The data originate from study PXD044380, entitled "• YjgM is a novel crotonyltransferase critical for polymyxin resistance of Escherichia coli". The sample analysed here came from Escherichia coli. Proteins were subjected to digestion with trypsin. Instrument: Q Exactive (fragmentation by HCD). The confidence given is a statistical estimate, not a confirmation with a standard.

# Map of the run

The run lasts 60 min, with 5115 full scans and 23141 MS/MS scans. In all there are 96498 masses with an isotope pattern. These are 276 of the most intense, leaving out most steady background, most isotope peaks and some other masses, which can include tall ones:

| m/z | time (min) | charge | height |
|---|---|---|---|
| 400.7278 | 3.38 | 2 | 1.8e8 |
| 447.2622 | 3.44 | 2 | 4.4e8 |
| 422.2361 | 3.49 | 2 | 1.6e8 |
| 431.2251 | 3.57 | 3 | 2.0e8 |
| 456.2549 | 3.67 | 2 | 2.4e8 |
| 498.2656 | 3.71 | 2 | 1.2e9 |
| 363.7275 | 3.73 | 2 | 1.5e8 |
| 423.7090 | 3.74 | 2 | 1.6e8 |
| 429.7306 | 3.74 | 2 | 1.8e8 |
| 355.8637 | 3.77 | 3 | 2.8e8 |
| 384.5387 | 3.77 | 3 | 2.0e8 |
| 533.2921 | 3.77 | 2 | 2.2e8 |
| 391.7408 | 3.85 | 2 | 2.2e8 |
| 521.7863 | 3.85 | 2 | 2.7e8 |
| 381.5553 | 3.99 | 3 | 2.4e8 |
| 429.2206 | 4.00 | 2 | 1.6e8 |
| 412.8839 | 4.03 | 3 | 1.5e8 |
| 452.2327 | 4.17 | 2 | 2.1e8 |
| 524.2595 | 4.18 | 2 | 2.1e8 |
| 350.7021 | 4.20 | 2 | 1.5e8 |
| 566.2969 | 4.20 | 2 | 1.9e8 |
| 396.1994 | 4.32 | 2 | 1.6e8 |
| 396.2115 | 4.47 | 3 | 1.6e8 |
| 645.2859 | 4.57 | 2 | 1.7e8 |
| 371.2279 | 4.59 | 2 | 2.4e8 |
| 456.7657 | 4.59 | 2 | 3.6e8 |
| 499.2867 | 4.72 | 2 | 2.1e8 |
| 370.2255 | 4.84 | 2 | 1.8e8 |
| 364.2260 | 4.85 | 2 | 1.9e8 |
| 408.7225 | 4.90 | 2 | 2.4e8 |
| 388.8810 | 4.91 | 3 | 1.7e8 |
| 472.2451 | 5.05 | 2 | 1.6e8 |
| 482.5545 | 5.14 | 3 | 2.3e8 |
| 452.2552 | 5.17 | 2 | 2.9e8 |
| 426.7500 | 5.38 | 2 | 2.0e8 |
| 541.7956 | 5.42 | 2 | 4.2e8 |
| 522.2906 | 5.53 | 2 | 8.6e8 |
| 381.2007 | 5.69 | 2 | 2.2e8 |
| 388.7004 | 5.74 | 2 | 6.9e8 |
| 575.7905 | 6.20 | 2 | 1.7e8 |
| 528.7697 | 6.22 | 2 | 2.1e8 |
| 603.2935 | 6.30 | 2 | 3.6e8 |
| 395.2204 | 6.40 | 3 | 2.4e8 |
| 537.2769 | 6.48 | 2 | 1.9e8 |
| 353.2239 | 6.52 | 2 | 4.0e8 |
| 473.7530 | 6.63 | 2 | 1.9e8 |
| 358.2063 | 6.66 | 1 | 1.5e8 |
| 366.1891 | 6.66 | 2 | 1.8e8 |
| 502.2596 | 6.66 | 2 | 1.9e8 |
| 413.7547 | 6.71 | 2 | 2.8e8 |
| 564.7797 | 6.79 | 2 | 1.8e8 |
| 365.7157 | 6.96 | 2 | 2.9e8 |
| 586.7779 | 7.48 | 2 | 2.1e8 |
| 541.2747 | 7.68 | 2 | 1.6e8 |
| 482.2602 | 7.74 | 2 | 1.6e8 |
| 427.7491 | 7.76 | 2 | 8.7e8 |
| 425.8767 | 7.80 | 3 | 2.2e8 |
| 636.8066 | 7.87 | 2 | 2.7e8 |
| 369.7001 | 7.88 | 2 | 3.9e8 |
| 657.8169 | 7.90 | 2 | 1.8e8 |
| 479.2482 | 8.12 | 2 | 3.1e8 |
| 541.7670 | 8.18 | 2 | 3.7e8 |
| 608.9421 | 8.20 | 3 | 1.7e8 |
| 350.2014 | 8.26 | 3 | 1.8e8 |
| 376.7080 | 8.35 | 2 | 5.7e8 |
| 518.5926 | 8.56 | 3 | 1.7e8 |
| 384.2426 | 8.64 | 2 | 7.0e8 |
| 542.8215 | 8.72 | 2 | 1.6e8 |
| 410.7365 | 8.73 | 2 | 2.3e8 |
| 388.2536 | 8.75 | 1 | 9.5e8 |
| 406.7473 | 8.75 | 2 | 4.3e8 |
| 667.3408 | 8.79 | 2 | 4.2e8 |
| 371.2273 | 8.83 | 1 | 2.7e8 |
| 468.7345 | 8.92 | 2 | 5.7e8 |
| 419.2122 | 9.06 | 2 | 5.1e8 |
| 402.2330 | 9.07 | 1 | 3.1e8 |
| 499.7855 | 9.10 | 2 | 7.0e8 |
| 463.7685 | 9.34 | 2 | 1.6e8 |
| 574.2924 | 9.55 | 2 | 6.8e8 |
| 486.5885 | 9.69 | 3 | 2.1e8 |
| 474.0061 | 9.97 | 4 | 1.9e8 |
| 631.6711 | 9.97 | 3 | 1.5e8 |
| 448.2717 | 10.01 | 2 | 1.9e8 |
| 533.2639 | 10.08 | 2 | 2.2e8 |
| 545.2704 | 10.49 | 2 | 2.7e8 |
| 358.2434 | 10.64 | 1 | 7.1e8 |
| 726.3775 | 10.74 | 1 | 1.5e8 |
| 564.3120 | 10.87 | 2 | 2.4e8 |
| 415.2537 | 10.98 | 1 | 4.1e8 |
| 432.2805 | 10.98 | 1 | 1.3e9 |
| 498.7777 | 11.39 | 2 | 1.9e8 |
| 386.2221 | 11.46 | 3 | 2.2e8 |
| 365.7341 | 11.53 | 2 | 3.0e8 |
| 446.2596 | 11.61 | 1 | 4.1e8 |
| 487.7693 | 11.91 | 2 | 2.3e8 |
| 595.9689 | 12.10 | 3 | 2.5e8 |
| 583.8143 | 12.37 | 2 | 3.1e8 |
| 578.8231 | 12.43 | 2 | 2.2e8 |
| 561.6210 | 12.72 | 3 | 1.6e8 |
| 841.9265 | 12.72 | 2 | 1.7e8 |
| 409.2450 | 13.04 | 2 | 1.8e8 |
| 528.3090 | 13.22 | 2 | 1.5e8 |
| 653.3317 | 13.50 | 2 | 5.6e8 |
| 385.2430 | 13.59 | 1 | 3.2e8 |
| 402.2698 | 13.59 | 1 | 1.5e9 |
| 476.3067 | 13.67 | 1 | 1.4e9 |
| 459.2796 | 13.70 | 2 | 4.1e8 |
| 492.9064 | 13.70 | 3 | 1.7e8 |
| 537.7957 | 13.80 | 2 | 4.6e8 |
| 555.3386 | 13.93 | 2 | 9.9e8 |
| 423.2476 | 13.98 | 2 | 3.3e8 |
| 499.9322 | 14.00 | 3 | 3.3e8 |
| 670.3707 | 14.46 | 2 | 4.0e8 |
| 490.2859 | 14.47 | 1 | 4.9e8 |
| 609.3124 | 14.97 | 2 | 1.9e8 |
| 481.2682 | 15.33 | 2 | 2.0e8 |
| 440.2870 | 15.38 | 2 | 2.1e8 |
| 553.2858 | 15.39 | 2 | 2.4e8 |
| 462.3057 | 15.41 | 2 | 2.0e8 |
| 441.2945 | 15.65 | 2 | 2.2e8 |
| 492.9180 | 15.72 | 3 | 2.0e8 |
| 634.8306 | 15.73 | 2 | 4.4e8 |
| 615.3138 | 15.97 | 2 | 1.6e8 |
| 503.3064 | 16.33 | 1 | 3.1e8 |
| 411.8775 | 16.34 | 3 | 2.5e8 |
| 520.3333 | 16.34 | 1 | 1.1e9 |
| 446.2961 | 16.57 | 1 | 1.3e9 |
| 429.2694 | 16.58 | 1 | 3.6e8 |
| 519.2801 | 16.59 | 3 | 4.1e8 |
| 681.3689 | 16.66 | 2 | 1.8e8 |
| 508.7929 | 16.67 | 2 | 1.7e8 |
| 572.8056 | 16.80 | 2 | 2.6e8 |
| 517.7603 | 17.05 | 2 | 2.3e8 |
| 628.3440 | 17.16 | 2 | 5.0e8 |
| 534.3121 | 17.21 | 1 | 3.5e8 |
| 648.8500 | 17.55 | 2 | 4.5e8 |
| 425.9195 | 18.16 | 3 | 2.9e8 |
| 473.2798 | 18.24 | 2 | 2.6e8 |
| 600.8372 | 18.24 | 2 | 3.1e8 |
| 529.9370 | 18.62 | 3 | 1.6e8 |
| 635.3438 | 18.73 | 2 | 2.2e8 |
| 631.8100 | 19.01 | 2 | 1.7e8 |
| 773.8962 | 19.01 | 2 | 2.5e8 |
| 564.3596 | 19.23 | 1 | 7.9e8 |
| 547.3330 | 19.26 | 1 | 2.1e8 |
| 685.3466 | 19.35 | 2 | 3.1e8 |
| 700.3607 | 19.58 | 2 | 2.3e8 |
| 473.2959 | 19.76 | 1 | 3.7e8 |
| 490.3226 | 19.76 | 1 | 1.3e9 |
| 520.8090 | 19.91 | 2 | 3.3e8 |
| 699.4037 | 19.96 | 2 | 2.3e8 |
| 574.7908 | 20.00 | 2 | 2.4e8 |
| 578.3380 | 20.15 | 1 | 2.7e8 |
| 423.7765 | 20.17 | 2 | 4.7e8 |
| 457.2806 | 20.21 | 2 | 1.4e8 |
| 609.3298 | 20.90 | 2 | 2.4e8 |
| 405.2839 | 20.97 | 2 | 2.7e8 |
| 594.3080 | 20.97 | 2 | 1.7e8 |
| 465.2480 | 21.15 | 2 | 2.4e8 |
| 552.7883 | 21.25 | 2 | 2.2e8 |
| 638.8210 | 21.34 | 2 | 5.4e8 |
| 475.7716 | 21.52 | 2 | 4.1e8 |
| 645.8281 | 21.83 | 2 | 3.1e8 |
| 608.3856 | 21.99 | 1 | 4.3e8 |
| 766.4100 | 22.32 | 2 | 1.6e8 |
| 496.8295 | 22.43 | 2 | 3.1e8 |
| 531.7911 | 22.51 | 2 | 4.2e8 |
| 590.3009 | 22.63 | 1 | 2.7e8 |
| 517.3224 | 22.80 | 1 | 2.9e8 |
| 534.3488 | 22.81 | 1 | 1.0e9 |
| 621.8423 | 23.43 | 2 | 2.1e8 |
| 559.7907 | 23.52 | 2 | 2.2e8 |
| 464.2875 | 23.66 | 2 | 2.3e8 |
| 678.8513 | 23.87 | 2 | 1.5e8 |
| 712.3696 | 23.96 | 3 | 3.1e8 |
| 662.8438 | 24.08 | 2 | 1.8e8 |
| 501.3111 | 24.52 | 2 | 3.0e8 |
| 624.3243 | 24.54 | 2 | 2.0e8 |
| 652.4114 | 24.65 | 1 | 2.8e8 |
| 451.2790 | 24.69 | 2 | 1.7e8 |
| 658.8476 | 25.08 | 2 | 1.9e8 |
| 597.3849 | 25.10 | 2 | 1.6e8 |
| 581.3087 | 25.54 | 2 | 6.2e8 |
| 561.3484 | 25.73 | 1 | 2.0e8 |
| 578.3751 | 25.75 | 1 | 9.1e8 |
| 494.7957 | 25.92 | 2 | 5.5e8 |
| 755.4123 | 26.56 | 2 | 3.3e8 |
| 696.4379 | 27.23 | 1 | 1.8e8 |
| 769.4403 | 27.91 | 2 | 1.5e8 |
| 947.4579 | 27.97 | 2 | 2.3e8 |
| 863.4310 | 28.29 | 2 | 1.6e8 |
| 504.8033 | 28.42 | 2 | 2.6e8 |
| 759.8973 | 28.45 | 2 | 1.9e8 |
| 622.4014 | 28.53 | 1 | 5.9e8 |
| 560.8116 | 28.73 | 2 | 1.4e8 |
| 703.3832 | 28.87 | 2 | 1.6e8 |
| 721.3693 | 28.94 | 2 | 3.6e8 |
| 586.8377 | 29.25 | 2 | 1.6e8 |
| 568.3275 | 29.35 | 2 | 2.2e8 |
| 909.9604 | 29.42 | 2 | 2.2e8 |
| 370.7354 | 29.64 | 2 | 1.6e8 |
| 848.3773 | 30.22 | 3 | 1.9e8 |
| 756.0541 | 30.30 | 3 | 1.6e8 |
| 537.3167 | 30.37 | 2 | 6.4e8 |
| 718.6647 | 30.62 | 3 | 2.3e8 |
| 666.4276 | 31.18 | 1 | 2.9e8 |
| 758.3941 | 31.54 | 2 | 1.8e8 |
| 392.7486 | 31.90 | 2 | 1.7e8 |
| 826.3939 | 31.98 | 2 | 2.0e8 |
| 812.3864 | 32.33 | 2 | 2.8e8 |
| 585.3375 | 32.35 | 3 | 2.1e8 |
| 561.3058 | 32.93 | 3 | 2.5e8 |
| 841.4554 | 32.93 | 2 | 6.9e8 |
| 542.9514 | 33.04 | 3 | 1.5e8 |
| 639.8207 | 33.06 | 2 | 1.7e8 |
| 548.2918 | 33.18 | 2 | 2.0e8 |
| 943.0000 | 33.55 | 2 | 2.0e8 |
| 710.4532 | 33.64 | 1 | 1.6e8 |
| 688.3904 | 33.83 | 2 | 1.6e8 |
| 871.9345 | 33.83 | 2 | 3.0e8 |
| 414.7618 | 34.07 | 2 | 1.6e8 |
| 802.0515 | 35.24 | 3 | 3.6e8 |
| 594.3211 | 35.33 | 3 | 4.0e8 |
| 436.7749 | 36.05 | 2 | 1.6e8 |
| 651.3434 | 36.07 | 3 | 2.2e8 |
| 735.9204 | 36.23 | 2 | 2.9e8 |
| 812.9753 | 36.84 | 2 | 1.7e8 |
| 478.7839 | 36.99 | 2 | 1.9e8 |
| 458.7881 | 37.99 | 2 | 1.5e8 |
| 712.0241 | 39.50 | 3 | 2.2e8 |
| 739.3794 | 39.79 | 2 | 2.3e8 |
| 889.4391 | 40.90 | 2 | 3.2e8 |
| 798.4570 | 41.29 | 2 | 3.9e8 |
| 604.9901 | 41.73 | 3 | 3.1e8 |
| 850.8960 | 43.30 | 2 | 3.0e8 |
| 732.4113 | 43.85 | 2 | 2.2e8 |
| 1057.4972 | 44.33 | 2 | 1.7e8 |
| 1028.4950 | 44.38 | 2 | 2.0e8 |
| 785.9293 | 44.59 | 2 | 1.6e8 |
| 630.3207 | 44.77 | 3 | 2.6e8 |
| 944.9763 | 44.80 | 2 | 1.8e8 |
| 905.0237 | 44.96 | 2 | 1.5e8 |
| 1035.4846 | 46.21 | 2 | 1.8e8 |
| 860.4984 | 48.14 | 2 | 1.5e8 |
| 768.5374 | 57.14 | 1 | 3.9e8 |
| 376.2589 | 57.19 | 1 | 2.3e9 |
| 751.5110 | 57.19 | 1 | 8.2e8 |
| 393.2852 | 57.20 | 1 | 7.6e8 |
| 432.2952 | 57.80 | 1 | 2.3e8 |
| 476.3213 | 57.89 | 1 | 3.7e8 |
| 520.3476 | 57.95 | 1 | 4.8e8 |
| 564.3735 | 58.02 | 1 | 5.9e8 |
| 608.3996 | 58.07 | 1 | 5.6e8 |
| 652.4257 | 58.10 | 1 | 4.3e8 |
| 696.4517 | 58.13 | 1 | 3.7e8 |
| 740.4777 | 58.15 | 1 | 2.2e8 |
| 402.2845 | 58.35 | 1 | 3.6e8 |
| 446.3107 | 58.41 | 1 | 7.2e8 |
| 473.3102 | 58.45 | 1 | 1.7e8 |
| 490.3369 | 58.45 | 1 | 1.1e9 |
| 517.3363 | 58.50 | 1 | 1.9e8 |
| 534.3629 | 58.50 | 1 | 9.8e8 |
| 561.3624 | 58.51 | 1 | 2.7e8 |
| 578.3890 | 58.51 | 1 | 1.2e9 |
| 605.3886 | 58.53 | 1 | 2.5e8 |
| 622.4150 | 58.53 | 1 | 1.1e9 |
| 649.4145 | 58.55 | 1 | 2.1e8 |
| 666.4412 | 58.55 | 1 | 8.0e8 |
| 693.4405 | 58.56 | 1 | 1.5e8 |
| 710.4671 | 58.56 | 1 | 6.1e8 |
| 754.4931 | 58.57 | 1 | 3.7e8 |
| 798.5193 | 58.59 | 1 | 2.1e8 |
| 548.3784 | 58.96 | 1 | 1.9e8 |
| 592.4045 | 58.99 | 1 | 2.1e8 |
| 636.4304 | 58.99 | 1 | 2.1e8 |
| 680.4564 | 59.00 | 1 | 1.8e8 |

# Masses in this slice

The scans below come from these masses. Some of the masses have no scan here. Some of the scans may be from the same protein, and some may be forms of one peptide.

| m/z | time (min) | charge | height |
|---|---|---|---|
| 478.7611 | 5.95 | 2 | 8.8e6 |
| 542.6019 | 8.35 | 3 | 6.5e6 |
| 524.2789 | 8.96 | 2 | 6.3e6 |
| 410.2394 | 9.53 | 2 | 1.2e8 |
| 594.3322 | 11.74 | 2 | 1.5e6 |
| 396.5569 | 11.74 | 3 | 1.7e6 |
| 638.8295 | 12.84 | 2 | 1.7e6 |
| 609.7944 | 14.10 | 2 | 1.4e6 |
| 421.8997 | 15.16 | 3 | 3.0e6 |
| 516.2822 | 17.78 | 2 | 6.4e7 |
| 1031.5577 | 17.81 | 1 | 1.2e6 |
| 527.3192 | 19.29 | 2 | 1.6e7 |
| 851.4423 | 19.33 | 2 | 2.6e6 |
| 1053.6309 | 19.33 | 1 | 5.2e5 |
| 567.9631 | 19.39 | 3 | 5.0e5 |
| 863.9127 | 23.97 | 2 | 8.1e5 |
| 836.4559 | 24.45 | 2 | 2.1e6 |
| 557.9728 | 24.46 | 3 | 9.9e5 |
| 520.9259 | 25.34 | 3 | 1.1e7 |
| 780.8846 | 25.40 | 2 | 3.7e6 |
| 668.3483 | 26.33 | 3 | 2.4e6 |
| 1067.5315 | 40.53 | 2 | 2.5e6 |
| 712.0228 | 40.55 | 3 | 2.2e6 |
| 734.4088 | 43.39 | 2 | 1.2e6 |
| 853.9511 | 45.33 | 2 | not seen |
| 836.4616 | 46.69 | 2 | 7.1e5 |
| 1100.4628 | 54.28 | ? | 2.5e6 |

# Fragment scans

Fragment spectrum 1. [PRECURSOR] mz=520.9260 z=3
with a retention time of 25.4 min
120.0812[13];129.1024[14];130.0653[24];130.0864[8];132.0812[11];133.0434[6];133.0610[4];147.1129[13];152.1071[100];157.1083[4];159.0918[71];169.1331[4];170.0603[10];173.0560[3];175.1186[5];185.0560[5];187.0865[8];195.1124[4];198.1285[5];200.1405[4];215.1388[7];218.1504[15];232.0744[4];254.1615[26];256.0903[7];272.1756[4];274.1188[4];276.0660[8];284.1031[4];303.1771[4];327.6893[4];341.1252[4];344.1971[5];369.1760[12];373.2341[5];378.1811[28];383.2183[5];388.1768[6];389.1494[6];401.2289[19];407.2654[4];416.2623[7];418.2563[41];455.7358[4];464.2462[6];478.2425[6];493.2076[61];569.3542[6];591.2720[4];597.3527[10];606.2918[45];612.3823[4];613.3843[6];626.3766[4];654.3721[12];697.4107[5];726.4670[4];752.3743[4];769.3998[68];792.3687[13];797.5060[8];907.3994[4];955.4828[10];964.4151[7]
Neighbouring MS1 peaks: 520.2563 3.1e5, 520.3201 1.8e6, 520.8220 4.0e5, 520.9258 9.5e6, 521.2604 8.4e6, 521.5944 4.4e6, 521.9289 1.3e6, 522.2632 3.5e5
Fragment matches:
159.09	imm(W)
769.40	b(6)
493.21	y(4)
606.29	y(5)
378.18	y(3)
254.16	b(2)
401.23	b(3)
218.15	y(2)
129.10	y(1)-H2O
792.37	y(6)
147.11	y(1)
120.08	imm(F)
369.18	internal K(cr)GD
654.37	b(5)
955.48	b(7)
597.35	b(4)
130.09	y(1)-NH3
276.07	internal DC(cam)
964.42	y(8)
389.15	internal LDC(cam)
478.24	b(7)++
569.35	a(4)
133.04	imm(C(cam))
388.18	y(6)-NH3++
383.22	b(3)-H2O
344.20	internal FK(cr)
373.23	a(3)
626.38	a(5)
907.40	y(7)
752.37	b(6)-NH3
232.07	internal C(cam)A
327.69	b(5)++
200.14	y(2)-H2O
173.06	internal GD
What it could be:
1. RPFK(cr)GDWLDC(cam)AK	confident, 99%

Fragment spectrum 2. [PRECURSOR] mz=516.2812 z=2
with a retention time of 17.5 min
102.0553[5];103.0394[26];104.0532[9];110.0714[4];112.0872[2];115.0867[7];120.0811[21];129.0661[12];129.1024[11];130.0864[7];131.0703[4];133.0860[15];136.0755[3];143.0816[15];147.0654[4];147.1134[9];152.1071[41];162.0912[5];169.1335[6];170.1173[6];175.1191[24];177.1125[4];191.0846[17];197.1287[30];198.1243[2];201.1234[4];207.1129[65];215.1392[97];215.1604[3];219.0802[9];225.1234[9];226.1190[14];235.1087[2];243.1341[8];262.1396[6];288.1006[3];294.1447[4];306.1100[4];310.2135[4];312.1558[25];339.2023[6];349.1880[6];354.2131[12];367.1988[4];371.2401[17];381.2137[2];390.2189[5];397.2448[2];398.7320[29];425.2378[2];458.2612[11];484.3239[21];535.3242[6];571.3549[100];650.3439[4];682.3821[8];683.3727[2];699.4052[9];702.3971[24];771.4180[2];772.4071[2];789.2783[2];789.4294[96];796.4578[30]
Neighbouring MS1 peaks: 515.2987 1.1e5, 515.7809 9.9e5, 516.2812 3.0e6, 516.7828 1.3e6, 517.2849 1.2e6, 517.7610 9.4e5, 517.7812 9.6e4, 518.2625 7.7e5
Fragment matches:
571.35	y(4)
215.14	a(2)
789.43	y(6)
312.16	b(3)-H2O
702.40	y(5)
175.12	y(1)
484.32	y(3)
191.08	internal SM-CO
371.24	y(2)
354.21	y(2)-NH3
225.12	b(2)-H2O
104.05	imm(M)
219.08	internal SM
243.13	b(2)
102.06	a(1)
306.11	internal SMS
310.21	internal IK(cr)
201.12	internal IS
288.10	internal SMS-H2O
772.41	y(6)-NH3
397.24	internal SIK(cr)
771.42	y(6)-H2O
112.09	imm(R-NH3)
What it could be:
1. EISMSIK(cr)R	confident, 99%

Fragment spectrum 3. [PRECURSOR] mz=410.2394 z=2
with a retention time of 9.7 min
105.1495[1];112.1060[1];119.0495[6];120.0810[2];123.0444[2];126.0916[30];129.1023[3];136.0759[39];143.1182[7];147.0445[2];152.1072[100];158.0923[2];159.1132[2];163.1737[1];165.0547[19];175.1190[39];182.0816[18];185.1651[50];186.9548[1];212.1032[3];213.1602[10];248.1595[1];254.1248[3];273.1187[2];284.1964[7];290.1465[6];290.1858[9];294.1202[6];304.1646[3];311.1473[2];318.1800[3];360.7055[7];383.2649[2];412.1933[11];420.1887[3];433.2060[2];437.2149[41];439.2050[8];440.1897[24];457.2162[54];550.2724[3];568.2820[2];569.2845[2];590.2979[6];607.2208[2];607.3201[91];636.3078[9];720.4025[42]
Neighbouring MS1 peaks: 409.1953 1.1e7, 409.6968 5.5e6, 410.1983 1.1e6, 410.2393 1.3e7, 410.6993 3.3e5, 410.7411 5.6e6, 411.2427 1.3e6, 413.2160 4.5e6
Fragment matches:
607.32	y(5)
185.17	a(2)
720.40	y(6)
175.12	y(1)
213.16	b(2)
360.71	y(6)++
590.30	y(5)-NH3
290.15	y(2)
318.18	internal FLG
304.16	y(5)++
273.12	y(2)-NH3
158.09	y(1)-NH3
433.21	internal FLGD
120.08	imm(F)
What it could be:
1. VIFLGDR	possible, 40%

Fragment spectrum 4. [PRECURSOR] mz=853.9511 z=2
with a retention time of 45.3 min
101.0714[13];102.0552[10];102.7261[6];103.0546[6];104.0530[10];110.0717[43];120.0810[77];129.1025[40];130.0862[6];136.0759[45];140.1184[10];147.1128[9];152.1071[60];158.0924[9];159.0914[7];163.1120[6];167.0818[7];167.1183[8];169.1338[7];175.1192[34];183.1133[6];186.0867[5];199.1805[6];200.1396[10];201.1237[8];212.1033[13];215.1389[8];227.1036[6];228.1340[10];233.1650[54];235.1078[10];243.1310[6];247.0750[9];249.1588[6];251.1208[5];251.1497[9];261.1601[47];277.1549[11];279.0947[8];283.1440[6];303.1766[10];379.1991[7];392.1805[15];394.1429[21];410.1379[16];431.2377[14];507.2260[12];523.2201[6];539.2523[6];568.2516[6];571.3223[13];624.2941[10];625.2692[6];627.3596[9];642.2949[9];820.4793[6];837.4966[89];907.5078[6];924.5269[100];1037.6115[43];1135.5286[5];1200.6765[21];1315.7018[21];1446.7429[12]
Fragment matches:
924.53	y(7)
837.50	y(6)
120.08	imm(F)
233.17	a(2)
261.16	b(2)
136.08	imm(Y)
1037.61	y(8)
175.12	y(1)
394.14	internal FMD
1315.70	y(10)
1200.68	y(9)
410.14	internal MDY
392.18	internal DYL
431.24	y(3)
101.07	imm(Q)
1446.74	y(11)
507.23	b(4)
277.15	internal YL
303.18	y(2)
104.05	imm(M)
247.08	internal MD
158.09	y(1)-NH3
627.36	y(4)
201.12	internal LS
523.22	internal MDYL
183.11	internal LS-H2O
249.16	internal YL-CO
907.51	y(7)-NH3
What it could be:
1. LFMDYLSPLK(cr)QQR	confident, 99%

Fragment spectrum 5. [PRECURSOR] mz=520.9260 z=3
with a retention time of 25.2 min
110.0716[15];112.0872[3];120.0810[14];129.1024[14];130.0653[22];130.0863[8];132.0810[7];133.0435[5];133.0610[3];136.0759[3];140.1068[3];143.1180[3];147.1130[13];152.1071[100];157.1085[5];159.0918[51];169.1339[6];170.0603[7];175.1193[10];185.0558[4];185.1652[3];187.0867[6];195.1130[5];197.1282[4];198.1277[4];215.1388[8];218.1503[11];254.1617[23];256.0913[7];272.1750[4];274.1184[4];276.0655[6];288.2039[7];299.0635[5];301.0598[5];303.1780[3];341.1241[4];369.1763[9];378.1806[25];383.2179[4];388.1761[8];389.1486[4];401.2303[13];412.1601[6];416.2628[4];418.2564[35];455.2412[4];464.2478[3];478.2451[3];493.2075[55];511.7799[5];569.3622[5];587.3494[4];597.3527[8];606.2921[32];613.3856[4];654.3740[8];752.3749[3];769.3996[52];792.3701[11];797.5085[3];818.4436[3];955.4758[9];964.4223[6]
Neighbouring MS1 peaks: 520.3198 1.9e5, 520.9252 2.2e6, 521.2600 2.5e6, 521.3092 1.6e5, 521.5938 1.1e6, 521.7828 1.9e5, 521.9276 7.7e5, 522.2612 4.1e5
The same precursor as scan 1 and at about the same time. Shared peaks include that scan's b(7)++, y(1), y(2), y(3), y(4), y(5), y(6) and y(8).
Fragment matches:
493.21	y(4)
769.40	b(6)
159.09	imm(W)
606.29	y(5)
378.18	y(3)
254.16	b(2)
120.08	imm(F)
129.10	y(1)-H2O
401.23	b(3)
147.11	y(1)
792.37	y(6)
218.15	y(2)
369.18	internal K(cr)GD
955.48	b(7)
130.09	y(1)-NH3
654.37	b(5)
597.35	b(4)
388.18	y(6)-NH3++
276.07	internal DC(cam)
964.42	y(8)
133.04	imm(C(cam))
383.22	b(3)-H2O
389.15	internal LDC(cam)
478.25	b(7)++
752.37	b(6)-NH3
112.09	imm(R-NH3)
What it could be:
1. RPFK(cr)GDWLDC(cam)AK	confident, 99%

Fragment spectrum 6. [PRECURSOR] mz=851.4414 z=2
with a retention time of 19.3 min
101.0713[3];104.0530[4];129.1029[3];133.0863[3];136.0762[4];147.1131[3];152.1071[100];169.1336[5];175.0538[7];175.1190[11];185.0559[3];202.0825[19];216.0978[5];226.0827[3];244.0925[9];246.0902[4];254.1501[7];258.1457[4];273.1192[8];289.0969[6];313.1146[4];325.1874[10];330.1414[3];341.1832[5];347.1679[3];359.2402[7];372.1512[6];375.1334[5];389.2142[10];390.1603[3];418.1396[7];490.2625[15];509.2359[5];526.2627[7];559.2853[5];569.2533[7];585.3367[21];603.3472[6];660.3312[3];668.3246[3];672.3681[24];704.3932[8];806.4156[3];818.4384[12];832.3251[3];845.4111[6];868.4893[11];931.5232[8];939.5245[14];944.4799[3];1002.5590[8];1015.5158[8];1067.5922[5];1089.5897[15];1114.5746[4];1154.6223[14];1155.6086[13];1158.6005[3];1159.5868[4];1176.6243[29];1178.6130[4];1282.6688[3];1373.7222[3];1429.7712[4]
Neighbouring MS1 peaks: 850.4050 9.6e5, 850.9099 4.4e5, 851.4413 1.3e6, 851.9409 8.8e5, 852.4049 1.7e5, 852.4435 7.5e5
Fragment matches:
1176.62	y(11)
585.34	y(5)-H2O
202.08	b(2)
1089.59	y(10)
490.26	y(4)
818.44	y(7)
389.21	y(3)
325.19	internal AGK(cr)
1002.56	y(9)
931.52	y(8)
273.12	b(3)
704.39	y(6)
526.26	b(5)
603.35	y(5)
509.24	b(5)-NH3
341.18	internal GK(cr)S
1429.77	y(13)
313.11	b(4)-NH3
258.15	y(2)-NH3
1159.59	y(11)-NH3
147.11	y(1)
129.10	y(1)-H2O
330.14	b(4)
101.07	imm(Q)
185.06	b(2)-NH3
What it could be:
1. SNAGK(cr)SSALNTLTNQK	confident, 99%

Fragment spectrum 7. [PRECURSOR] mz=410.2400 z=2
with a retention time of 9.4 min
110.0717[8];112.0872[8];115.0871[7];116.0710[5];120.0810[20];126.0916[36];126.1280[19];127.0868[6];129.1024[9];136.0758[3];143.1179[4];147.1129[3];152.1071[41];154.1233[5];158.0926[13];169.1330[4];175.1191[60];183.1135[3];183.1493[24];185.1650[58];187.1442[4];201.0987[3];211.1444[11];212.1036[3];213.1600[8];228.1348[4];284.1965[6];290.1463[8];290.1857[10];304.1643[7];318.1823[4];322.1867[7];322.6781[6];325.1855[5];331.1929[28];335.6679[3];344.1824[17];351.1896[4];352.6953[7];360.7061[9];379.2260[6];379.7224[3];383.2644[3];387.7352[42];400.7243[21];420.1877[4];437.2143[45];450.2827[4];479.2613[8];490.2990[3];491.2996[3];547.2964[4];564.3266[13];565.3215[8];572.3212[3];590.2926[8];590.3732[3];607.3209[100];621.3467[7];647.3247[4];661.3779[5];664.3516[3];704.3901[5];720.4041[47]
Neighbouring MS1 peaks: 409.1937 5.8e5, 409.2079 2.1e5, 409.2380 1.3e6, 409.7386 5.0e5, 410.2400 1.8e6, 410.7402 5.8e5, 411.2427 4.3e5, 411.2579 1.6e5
Fragment matches: nothing assigned
What it could be: none found

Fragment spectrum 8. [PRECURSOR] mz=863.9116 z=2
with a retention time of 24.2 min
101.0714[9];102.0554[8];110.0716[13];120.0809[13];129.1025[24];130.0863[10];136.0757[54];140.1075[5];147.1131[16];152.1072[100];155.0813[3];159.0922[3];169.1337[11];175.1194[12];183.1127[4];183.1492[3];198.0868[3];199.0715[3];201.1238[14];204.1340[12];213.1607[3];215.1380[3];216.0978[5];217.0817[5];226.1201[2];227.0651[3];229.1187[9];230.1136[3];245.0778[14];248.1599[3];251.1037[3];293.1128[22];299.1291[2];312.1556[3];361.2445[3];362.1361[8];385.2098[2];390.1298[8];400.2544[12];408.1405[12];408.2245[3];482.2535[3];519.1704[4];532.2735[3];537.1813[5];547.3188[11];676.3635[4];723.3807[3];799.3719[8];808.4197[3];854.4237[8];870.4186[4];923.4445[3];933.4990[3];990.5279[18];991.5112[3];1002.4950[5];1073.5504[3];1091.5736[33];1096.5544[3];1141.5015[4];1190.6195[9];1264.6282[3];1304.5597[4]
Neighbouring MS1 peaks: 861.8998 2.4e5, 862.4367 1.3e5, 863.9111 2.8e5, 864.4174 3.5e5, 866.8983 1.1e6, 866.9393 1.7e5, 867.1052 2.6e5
Fragment matches:
136.08	imm(Y)
1091.57	y(10)
129.10	y(1)-H2O
293.11	internal YE
990.53	y(9)
147.11	y(1)
245.08	b(2)
201.12	internal VT
120.08	imm(F)
400.25	y(3)
408.14	b(3)
204.13	y(2)
547.32	y(4)
130.09	y(1)-NH3
1190.62	y(11)
229.12	internal EV
102.06	a(1)
390.13	b(3)-H2O
216.10	internal TGG
217.08	a(2)
537.18	b(4)
676.36	y(5)
519.17	b(4)-H2O
183.11	internal VT-H2O
933.50	y(8)
227.07	b(2)-H2O
1073.55	y(10)-H2O
198.09	internal TGG-H2O
What it could be:
1. EDYEVTGGTVEFK(cr)GK	confident, 99%

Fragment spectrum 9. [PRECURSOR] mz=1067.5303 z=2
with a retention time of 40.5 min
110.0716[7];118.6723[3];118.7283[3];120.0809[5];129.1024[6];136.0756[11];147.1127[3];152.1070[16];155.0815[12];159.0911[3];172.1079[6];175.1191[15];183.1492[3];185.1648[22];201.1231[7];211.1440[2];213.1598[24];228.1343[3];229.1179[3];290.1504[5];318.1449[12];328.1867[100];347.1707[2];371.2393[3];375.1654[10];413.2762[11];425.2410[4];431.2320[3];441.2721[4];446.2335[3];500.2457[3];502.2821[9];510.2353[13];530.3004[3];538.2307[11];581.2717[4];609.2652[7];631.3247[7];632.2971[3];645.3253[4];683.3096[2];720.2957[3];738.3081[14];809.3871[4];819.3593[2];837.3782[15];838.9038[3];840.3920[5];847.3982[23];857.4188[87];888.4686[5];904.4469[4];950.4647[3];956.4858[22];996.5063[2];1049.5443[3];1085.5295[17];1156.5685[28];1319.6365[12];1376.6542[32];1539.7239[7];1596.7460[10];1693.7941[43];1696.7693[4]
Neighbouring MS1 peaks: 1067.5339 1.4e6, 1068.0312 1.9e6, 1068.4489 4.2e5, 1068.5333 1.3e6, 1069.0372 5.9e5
Fragment matches:
328.19	b(3)
857.42	y(6)
1693.79	y(14)
1376.65	y(11)
1156.57	y(9)
213.16	b(2)
847.40	y(14)++
956.49	y(7)
185.16	a(2)
1085.53	y(8)
175.12	y(1)
155.08	internal PG
1319.64	y(10)
318.14	internal PGY
136.08	imm(Y)
413.28	a(4)
538.23	internal PGYGY
375.17	internal PGYG
1596.75	y(13)
502.28	y(3)
631.32	y(4)
1539.72	y(12)
609.27	internal PGYGYA
201.12	internal DL-CO
840.39	y(6)-NH3
425.24	internal VDLP
441.27	b(4)
229.12	internal DL
371.24	y(2)
431.23	internal LPGY
183.15	internal LP-CO
211.14	internal LP
683.31	internal PEEMK(cr)
What it could be:
1. LVDLPGYGYAEVPEEMK(cr)R	confident, 99%

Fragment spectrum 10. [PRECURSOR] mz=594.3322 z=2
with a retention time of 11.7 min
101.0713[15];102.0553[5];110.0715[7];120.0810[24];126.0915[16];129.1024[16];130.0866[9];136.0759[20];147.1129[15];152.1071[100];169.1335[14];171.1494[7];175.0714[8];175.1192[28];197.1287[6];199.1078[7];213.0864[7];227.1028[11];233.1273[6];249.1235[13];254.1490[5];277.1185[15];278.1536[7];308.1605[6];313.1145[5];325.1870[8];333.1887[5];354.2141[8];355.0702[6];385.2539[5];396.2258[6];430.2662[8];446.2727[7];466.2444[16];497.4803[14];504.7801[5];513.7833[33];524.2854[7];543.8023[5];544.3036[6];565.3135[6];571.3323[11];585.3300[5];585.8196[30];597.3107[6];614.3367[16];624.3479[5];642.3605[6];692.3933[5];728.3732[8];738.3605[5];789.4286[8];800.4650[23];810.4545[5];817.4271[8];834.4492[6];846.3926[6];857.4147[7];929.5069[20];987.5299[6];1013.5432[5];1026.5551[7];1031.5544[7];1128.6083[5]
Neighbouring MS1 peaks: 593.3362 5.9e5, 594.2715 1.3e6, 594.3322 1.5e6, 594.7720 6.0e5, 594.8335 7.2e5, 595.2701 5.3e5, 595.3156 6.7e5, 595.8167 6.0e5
Fragment matches:
585.82	precursor-NH3++
175.12	y(1)
354.21	y(2)-NH3
789.43	y(6)
817.43	b(7)
1031.55	y(8)
102.06	imm(E)
1013.54	b(8)
585.33	precursor-H2O++
What it could be:
1. REISMSIK(cr)R	probable, 90%

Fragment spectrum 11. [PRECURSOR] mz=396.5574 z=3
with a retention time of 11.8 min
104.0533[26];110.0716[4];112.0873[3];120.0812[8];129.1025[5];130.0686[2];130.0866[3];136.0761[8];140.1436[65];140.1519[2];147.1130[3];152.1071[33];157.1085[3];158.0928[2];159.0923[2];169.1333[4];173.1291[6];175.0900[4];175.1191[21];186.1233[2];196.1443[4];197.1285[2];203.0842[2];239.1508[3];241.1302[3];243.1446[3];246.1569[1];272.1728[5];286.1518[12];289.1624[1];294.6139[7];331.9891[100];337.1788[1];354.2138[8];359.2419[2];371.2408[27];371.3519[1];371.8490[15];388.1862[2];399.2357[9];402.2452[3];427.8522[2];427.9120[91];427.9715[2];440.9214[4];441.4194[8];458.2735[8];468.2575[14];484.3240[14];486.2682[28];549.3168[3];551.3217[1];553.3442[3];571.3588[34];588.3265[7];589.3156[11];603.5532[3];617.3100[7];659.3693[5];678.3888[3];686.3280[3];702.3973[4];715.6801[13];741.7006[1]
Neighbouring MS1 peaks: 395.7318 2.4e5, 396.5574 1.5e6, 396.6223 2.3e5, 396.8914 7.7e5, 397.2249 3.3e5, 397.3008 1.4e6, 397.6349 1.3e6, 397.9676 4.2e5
Against scan 2, the neutral mass is about 156.10 Da heavier. Recurring here: scan 2's y(1), y(2), y(3), y(4) and y(5). Shifted by that mass: that scan's b(2) to 399.24 (b(3) here).
Fragment matches:
571.36	y(4)
486.27	b(4)
371.24	y(2)
104.05	imm(M)
175.12	y(1)
468.26	b(4)-H2O
484.32	y(3)
286.15	b(2)
589.32	a(5)
399.24	b(3)
458.27	a(4)
354.21	y(2)-NH3
617.31	b(5)
702.40	y(5)
686.33	b(6)-H2O
112.09	imm(R-NH3)
553.34	y(4)-H2O
157.11	y(1)-H2O
186.12	y(2)++
158.09	y(1)-NH3
What it could be:
1. REISMSIK(cr)R	confident, 99%

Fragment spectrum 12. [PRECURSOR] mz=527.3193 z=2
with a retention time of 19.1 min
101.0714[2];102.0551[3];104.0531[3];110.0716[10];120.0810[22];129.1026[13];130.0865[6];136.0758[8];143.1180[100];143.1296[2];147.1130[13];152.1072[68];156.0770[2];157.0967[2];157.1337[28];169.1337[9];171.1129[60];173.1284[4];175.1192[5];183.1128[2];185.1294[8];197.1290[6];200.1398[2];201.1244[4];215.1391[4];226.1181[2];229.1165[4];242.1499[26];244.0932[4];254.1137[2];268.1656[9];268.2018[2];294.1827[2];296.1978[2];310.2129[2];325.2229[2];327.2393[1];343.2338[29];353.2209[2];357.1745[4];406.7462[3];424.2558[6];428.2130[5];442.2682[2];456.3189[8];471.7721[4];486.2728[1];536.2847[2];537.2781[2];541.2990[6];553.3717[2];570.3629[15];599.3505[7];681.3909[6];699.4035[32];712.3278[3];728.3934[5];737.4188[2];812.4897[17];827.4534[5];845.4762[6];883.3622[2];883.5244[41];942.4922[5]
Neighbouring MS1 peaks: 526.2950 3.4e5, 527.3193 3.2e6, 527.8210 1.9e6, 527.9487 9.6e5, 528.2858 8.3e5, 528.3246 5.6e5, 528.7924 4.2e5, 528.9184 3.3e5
Fragment matches:
143.12	a(2)
171.11	b(2)
883.52	y(7)
699.40	y(5)
343.23	y(2)
157.13	internal AI-CO
242.15	b(3)
812.49	y(6)
570.36	y(4)
129.10	y(1)-H2O
147.11	y(1)
456.32	y(3)
185.13	internal AI
681.39	y(5)-H2O
424.26	internal NLK(cr)
130.09	y(1)-NH3
428.21	internal AIEN
357.17	internal IEN
244.09	internal EN
102.06	imm(E)
406.75	y(6)++
310.21	internal LK(cr)
325.22	y(2)-H2O
442.27	y(7)++
What it could be:
1. AVAIENLK(cr)K	confident, 99%

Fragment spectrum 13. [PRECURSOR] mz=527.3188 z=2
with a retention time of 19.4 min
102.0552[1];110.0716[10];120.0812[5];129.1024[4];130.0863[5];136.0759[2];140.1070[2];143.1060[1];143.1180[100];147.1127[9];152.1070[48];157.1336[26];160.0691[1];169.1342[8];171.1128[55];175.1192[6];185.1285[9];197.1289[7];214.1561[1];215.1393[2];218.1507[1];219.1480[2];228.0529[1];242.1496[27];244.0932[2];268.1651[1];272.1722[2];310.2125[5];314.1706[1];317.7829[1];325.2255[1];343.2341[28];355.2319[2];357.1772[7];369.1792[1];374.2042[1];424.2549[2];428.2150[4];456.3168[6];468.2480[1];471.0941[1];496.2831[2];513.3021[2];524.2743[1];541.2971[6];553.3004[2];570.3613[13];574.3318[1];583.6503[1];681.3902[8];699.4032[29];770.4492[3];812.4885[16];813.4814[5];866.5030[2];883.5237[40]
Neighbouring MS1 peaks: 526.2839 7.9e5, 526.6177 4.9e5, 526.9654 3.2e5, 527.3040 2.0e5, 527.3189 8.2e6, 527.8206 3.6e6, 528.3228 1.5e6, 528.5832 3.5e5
The same precursor as scan 12 and at about the same time. Shared peaks include that scan's b(3), y(1), y(2), y(3), y(4), y(5), y(6) and y(7).
Fragment matches:
143.12	a(2)
171.11	b(2)
883.52	y(7)
699.40	y(5)
343.23	y(2)
242.15	b(3)
157.13	internal AI-CO
812.49	y(6)
570.36	y(4)
147.11	y(1)
185.13	internal AI
681.39	y(5)-H2O
357.18	internal IEN
456.32	y(3)
310.21	internal LK(cr)
130.09	y(1)-NH3
129.10	y(1)-H2O
428.22	internal AIEN
244.09	internal EN
866.50	y(7)-NH3
355.23	b(4)
553.30	internal ENLK(cr)
424.25	internal NLK(cr)
102.06	imm(E)
214.16	a(3)
314.17	internal AIE
325.23	y(2)-H2O
What it could be:
1. AVAIENLK(cr)K	confident, 99%

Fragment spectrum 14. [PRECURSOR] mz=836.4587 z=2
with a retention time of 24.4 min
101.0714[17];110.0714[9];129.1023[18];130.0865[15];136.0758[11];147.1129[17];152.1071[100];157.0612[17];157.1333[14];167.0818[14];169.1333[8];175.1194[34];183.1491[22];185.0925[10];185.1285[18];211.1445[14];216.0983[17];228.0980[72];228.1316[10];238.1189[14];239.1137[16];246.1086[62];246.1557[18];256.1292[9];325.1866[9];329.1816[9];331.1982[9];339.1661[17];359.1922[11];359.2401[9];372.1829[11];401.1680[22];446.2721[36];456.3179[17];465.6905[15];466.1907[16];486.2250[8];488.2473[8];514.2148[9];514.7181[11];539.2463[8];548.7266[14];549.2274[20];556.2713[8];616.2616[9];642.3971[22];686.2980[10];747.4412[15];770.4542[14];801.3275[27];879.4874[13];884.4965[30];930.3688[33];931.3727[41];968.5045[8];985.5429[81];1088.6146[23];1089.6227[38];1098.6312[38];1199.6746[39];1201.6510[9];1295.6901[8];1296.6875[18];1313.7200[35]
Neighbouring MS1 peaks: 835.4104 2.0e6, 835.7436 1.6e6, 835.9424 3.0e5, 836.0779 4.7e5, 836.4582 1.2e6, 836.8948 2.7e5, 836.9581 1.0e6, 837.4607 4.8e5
Fragment matches:
985.54	y(8)
228.10	b(3)-H2O
246.11	b(3)
1199.67	y(10)
1098.63	y(9)
446.27	y(4)
1313.72	y(11)
175.12	y(1)
884.50	y(7)
642.40	y(5)
1296.69	y(11)-NH3
185.13	internal AL
246.16	y(2)
216.10	internal NT
101.07	imm(Q)
157.06	b(2)-H2O
157.13	internal AL-CO
770.45	y(6)
359.19	b(4)
325.19	internal QK(cr)
359.24	y(3)
331.20	a(4)
329.18	internal LNT
556.27	b(6)-H2O
What it could be:
1. SSALNTLTNQK(cr)SLAR	confident, 99%

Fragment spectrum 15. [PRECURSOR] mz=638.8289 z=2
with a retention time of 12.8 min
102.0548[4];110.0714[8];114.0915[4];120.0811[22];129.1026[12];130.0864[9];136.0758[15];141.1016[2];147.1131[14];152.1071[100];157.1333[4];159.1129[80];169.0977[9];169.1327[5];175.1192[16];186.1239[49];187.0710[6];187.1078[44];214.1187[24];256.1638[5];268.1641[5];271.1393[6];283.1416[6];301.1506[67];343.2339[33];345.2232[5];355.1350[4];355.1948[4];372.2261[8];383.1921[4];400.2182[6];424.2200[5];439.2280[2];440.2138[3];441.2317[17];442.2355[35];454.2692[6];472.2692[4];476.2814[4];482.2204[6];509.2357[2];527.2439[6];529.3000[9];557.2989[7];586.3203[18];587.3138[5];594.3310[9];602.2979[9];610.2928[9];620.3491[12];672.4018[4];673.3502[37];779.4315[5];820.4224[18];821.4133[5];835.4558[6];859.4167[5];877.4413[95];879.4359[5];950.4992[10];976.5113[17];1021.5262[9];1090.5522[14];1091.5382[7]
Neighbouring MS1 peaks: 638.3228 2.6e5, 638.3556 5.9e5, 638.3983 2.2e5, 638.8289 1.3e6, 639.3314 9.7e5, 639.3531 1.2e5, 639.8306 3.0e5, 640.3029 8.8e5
Fragment matches:
877.44	y(8)
159.11	a(2)
301.15	b(3)
186.12	internal VN-CO
187.11	b(2)
673.35	y(6)
343.23	y(2)
214.12	internal VN
120.08	imm(F)
586.32	y(5)
820.42	y(7)
976.51	y(9)
1090.55	y(10)
147.11	y(1)
129.10	y(1)-H2O
529.30	y(4)
169.10	b(2)-H2O
130.09	y(1)-NH3
372.23	a(4)
400.22	b(4)
271.14	internal NVG
187.07	internal GE
454.27	y(3)-H2O
283.14	b(3)-H2O
383.19	b(4)-NH3
102.05	imm(E)
440.21	b(5)-NH3
439.23	y(8)++
What it could be:
1. SVNVGFSGGEK(cr)K	confident, 99%

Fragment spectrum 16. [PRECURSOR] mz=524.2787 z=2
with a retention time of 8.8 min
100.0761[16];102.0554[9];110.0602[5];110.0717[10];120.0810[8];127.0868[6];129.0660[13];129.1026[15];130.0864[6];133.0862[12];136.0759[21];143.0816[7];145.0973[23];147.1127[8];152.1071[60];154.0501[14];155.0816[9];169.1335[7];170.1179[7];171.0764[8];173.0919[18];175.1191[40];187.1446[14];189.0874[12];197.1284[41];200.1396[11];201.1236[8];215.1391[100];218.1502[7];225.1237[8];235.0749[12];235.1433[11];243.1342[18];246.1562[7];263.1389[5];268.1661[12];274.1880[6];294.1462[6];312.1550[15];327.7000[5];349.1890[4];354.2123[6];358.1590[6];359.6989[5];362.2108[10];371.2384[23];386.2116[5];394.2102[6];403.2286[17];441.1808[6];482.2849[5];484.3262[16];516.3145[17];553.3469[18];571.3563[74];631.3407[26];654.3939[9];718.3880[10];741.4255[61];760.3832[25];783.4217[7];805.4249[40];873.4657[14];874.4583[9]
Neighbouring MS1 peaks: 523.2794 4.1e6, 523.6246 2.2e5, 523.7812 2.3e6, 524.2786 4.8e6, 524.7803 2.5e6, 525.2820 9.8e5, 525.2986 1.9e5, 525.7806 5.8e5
Compared with scan 2, the neutral mass is about 15.99 Da heavier. Shared peaks include that scan's b(2), y(1), y(2), y(3) and y(4). Shifted by that mass: that scan's y(5) to 718.39, y(6) to 805.42.
Fragment matches:
215.14	a(2)
571.36	y(4)
741.43	y(6)-CH4SO
805.42	y(6)
175.12	y(1)
371.24	y(2)
553.35	y(4)-H2O
243.13	b(2)
484.33	y(3)
312.16	b(3)-H2O
718.39	y(5)
654.39	y(5)-CH4SO
102.06	a(1)
225.12	b(2)-H2O
394.21	y(6)-H2O++
354.21	y(2)-NH3
327.70	y(5)-CH4SO++
359.70	y(5)++
What it could be:
1. EISM(ox)SIK(cr)R	confident, 99%

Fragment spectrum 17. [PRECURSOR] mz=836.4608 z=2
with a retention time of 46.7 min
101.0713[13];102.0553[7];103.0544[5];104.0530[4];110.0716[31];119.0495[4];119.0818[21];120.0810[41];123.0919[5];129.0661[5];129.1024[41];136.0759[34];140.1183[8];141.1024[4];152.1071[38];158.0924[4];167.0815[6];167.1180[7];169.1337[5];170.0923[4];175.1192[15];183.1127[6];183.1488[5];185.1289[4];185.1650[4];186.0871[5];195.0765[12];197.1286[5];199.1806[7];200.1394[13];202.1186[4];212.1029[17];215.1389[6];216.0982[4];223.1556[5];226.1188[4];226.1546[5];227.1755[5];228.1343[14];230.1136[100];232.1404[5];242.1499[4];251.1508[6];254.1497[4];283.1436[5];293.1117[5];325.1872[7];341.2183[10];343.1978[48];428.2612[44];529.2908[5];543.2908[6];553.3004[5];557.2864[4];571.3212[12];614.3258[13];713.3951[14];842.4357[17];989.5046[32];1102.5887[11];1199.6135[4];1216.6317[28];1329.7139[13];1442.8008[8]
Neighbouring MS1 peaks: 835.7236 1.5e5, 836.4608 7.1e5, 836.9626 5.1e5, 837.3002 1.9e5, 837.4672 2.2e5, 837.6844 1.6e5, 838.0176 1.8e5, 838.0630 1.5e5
Fragment matches:
230.11	b(2)
343.20	b(3)
428.26	y(3)
120.08	imm(F)
989.50	y(8)
1216.63	y(10)
212.10	b(2)-H2O
842.44	y(7)
175.12	y(1)
713.40	y(6)
228.13	internal IN
101.07	imm(Q)
200.14	internal IN-CO
614.33	y(5)
1329.71	y(11)
1102.59	y(9)
341.22	internal LIN
1442.80	y(12)
199.18	internal LI-CO
325.19	b(3)-H2O
102.06	imm(E)
543.29	y(4)
553.30	b(5)-NH3
226.15	internal GK(cr)-CO
227.18	internal LI
1199.61	y(10)-NH3
242.15	internal QL
158.09	y(1)-NH3
254.15	internal GK(cr)
202.12	a(2)
What it could be:
1. TQLINLFEVADGK(cr)R	confident, 99%

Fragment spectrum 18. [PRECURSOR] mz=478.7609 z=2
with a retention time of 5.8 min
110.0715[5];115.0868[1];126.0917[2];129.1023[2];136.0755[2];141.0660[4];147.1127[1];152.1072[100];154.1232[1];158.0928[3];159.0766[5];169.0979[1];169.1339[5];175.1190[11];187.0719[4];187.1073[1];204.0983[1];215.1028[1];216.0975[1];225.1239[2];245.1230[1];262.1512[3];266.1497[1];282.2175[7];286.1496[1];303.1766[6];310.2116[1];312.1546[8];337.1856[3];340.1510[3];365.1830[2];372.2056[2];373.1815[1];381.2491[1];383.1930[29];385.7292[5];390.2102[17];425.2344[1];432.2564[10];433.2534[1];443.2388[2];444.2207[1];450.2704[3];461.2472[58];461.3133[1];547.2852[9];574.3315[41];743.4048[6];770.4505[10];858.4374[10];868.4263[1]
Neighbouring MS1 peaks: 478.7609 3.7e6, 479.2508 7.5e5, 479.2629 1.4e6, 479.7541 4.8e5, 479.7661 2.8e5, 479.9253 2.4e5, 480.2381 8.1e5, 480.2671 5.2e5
Fragment matches:
461.25	y(5)
574.33	y(6)
383.19	b(3)
390.21	y(4)
175.12	y(1)
770.45	y(7)
312.15	internal DK(cr)
282.22	internal K(cr)L-CO
303.18	y(3)
159.08	a(2)
385.73	y(7)++
187.07	b(2)
158.09	y(1)-NH3
365.18	b(3)-H2O
443.24	y(8)++
286.15	y(3)-NH3
381.25	internal K(cr)LA
444.22	y(5)-NH3
216.10	internal ASG
310.21	internal K(cr)L
373.18	y(4)-NH3
What it could be:
1. ADK(cr)LASGAR	confident, 99%

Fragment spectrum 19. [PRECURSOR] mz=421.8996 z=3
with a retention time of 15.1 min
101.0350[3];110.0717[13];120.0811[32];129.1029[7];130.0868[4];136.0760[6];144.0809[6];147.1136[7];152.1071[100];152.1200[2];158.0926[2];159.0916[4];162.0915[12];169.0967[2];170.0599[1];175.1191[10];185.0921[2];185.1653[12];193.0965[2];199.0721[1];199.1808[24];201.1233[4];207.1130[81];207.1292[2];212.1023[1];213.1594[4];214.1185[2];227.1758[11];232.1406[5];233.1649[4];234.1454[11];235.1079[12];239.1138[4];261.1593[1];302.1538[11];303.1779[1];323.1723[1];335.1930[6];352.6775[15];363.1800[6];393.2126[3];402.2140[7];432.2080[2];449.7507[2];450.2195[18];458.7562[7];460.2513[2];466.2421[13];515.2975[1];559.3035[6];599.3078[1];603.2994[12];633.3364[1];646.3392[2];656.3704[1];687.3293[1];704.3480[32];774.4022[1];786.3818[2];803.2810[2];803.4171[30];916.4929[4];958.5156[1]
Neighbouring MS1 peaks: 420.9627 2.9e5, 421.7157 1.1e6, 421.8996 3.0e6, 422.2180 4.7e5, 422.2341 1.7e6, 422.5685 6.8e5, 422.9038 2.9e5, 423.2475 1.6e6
Fragment matches:
207.11	a(2)
704.35	y(5)
120.08	imm(F)
803.42	y(6)
199.18	internal II-CO
352.68	y(5)++
466.24	y(3)
110.07	imm(H)
235.11	b(2)
603.30	y(4)
185.17	internal IV-CO
302.15	y(4)++
227.18	internal II
175.12	y(1)
402.21	y(6)++
458.76	y(7)++
136.08	imm(Y)
239.11	internal TH
201.12	internal VT
213.16	internal IV
233.16	internal FI-CO
916.49	y(7)
158.09	y(1)-NH3
449.75	y(7)-H2O++
303.18	y(2)
261.16	internal FI
515.30	y(8)++
What it could be:
1. SFIIVTHYQR	confident, 99%

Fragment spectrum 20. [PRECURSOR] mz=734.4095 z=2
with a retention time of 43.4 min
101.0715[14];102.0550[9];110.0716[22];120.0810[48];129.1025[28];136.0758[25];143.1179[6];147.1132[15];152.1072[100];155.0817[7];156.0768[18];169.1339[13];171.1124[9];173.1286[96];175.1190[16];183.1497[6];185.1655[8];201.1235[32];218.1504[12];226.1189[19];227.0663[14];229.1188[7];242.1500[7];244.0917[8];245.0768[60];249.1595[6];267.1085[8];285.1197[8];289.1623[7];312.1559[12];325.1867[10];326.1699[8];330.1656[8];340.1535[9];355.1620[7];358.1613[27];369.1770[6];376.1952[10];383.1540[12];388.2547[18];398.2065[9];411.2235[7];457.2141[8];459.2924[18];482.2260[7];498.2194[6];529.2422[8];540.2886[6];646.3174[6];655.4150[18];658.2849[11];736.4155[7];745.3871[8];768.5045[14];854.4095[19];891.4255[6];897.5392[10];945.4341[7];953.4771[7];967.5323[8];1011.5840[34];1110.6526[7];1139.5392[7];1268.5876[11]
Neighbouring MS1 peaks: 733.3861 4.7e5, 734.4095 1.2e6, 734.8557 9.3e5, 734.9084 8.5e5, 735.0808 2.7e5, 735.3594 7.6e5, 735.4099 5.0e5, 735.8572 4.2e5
Fragment matches:
245.08	b(2)
1011.58	y(9)
201.12	y(2)-NH3
129.10	y(1)-H2O
358.16	b(3)
388.25	y(4)
655.42	y(6)
459.29	y(5)
147.11	y(1)
227.07	b(2)-H2O
768.50	y(7)
218.15	y(2)
325.19	internal K(cr)AG
897.54	y(8)
340.15	b(3)-H2O
102.06	a(1)
330.17	a(3)
242.15	internal AGI
1110.65	y(10)
What it could be:
1. EDLVNEIK(cr)AGIAK	confident, 99%

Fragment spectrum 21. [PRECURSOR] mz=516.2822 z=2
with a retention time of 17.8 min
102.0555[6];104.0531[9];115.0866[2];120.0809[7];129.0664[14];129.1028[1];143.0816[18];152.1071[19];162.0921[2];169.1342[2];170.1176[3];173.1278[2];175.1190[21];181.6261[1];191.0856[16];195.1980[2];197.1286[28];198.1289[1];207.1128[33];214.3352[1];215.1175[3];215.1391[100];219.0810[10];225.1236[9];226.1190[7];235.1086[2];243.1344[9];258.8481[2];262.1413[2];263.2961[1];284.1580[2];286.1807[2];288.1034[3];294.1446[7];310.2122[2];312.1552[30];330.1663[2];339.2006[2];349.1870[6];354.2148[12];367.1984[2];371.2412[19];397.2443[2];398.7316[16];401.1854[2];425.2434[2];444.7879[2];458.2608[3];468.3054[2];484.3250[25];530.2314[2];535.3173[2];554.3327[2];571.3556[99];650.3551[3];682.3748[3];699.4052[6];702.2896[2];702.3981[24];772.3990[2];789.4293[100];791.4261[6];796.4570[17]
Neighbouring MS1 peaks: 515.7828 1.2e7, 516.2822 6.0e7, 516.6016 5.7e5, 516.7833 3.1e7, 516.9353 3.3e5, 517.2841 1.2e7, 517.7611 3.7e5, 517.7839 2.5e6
Same precursor as scan 2 and at about the same time. Recurring here: that scan's b(2), y(1), y(2), y(3), y(4), y(5) and y(6).
Fragment matches:
789.43	y(6)
215.14	a(2)
571.36	y(4)
312.16	b(3)-H2O
484.33	y(3)
702.40	y(5)
175.12	y(1)
371.24	y(2)
191.09	internal SM-CO
354.21	y(2)-NH3
219.08	internal SM
243.13	b(2)
225.12	b(2)-H2O
104.05	imm(M)
102.06	a(1)
554.33	y(4)-NH3
310.21	internal IK(cr)
772.40	y(6)-NH3
397.24	internal SIK(cr)
330.17	b(3)
286.18	y(4)++
530.23	b(5)-H2O
What it could be:
1. EISMSIK(cr)R	confident, 99%

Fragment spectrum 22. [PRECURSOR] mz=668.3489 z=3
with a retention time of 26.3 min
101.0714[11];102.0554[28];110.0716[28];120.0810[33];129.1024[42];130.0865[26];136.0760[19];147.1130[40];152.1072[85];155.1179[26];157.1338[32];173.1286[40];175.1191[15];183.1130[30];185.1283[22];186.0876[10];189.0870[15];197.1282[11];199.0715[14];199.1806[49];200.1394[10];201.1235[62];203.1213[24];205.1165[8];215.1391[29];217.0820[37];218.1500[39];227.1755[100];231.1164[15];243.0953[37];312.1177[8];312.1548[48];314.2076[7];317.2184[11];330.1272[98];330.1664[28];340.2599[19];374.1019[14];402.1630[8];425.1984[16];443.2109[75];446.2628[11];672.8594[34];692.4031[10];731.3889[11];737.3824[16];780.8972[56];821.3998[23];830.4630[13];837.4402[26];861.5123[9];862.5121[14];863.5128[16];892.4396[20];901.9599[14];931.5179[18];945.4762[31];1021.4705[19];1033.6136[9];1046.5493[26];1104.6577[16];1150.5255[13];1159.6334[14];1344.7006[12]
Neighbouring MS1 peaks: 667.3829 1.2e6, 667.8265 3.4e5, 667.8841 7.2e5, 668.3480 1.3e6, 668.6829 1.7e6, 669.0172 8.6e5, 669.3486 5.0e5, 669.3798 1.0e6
Fragment matches:
201.12	b(2)
780.90	y(14)++
312.15	b(3)-H2O
129.10	y(1)-H2O
147.11	y(1)
173.13	a(2)
218.15	y(2)
672.86	y(12)++
945.48	y(17)++
183.11	b(2)-H2O
330.17	b(3)
102.06	imm(E)
1046.55	y(9)
130.09	y(1)-NH3
837.44	y(15)++
931.52	y(8)
737.38	y(13)++
901.96	y(16)++
1159.63	y(10)
1344.70	y(12)
317.22	y(3)
446.26	y(4)
101.07	imm(Q)
200.14	y(2)-H2O
402.16	internal SEGQ
What it could be:
1. ISELSEGQIDTLRDEVAK	confident, 99%

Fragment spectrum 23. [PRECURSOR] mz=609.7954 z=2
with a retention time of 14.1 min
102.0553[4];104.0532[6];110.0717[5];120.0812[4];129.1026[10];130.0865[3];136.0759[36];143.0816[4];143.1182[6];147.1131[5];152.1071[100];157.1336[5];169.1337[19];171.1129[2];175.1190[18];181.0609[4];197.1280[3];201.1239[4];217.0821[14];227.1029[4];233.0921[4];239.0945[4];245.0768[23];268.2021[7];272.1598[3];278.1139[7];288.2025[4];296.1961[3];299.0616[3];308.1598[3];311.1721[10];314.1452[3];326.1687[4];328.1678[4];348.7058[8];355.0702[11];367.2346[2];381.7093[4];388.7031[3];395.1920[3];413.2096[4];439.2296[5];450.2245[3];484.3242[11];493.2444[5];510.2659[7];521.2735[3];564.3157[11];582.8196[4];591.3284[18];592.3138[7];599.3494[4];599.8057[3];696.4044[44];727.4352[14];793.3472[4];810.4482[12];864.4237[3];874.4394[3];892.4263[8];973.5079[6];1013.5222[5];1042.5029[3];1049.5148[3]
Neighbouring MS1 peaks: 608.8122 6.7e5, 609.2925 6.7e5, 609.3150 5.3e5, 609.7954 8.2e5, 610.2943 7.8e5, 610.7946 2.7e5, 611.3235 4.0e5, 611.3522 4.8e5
Fragment matches: nothing assigned
What it could be: unassigned

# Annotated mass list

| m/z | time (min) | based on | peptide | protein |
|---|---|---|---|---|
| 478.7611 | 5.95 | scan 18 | ADK(cr)LASGAR | engB |
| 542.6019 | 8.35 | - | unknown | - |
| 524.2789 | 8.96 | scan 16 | EISM(ox)SIK(cr)R | rpsM |
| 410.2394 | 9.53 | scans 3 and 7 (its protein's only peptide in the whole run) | VIFLGDR (only a guess) | recD, if the peptide is right (rests on one peptide) |
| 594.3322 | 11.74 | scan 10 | REISMSIK(cr)R | rpsM |
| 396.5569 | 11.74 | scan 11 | REISMSIK(cr)R | rpsM |
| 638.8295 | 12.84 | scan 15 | SVNVGFSGGEK(cr)K | sufC |
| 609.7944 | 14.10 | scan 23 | unknown | - |
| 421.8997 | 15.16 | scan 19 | SFIIVTHYQR | sufC |
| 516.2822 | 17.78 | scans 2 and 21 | EISMSIK(cr)R | rpsM |
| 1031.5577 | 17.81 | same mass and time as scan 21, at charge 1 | EISMSIK(cr)R | rpsM |
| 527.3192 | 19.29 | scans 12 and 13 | AVAIENLK(cr)K | pfkA |
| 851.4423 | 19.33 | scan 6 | SNAGK(cr)SSALNTLTNQK | engB |
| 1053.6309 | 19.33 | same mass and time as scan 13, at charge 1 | AVAIENLK(cr)K | pfkA |
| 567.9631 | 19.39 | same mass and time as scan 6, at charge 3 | SNAGK(cr)SSALNTLTNQK | engB |
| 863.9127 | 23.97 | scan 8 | EDYEVTGGTVEFK(cr)GK | sufC |
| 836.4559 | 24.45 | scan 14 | SSALNTLTNQK(cr)SLAR | engB |
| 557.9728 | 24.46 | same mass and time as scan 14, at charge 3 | SSALNTLTNQK(cr)SLAR | engB |
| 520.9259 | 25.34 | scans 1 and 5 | RPFK(cr)GDWLDC(cam)AK | pfkA |
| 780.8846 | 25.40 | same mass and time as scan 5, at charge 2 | RPFK(cr)GDWLDC(cam)AK | pfkA |
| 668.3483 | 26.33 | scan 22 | ISELSEGQIDTLRDEVAK | rpsM |
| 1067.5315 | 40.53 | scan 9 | LVDLPGYGYAEVPEEMK(cr)R | engB |
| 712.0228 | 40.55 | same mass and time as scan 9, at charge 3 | LVDLPGYGYAEVPEEMK(cr)R | engB |
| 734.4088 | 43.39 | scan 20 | EDLVNEIK(cr)AGIAK | pfkA |
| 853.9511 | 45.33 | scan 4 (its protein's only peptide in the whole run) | LFMDYLSPLK(cr)QQR | def (rests on one peptide) |
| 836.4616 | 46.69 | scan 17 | TQLINLFEVADGK(cr)R | engB |
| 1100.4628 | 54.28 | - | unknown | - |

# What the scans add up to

- Scans 1, 5, 12, 13 and 20: 3 peptides of ATP-dependent 6-phosphofructokinase isozyme 1 (pfkA, P0A797). These scans cover residues 84-92, 200-212 and 306-317 of its 320 residues.
- Scans 2, 10, 11, 16, 21 and 22: 3 peptides of Small ribosomal subunit protein uS13 (rpsM, P0A7T1). These scans cover residues 45-62 and 71-79 of its 118 residues.
- Scans 6, 9, 14, 17 and 18: 5 peptides of Probable GTP-binding protein EngB (engB, Q8X8H0). These scans cover residues 35-54, 62-93 and 147-155 of its 210 residues.
- Scans 8, 15 and 19: 3 peptides of Probable ATP-dependent transporter SufC (sufC, P77499). These scans cover residues 51-65, 141-152 and 197-206 of its 248 residues.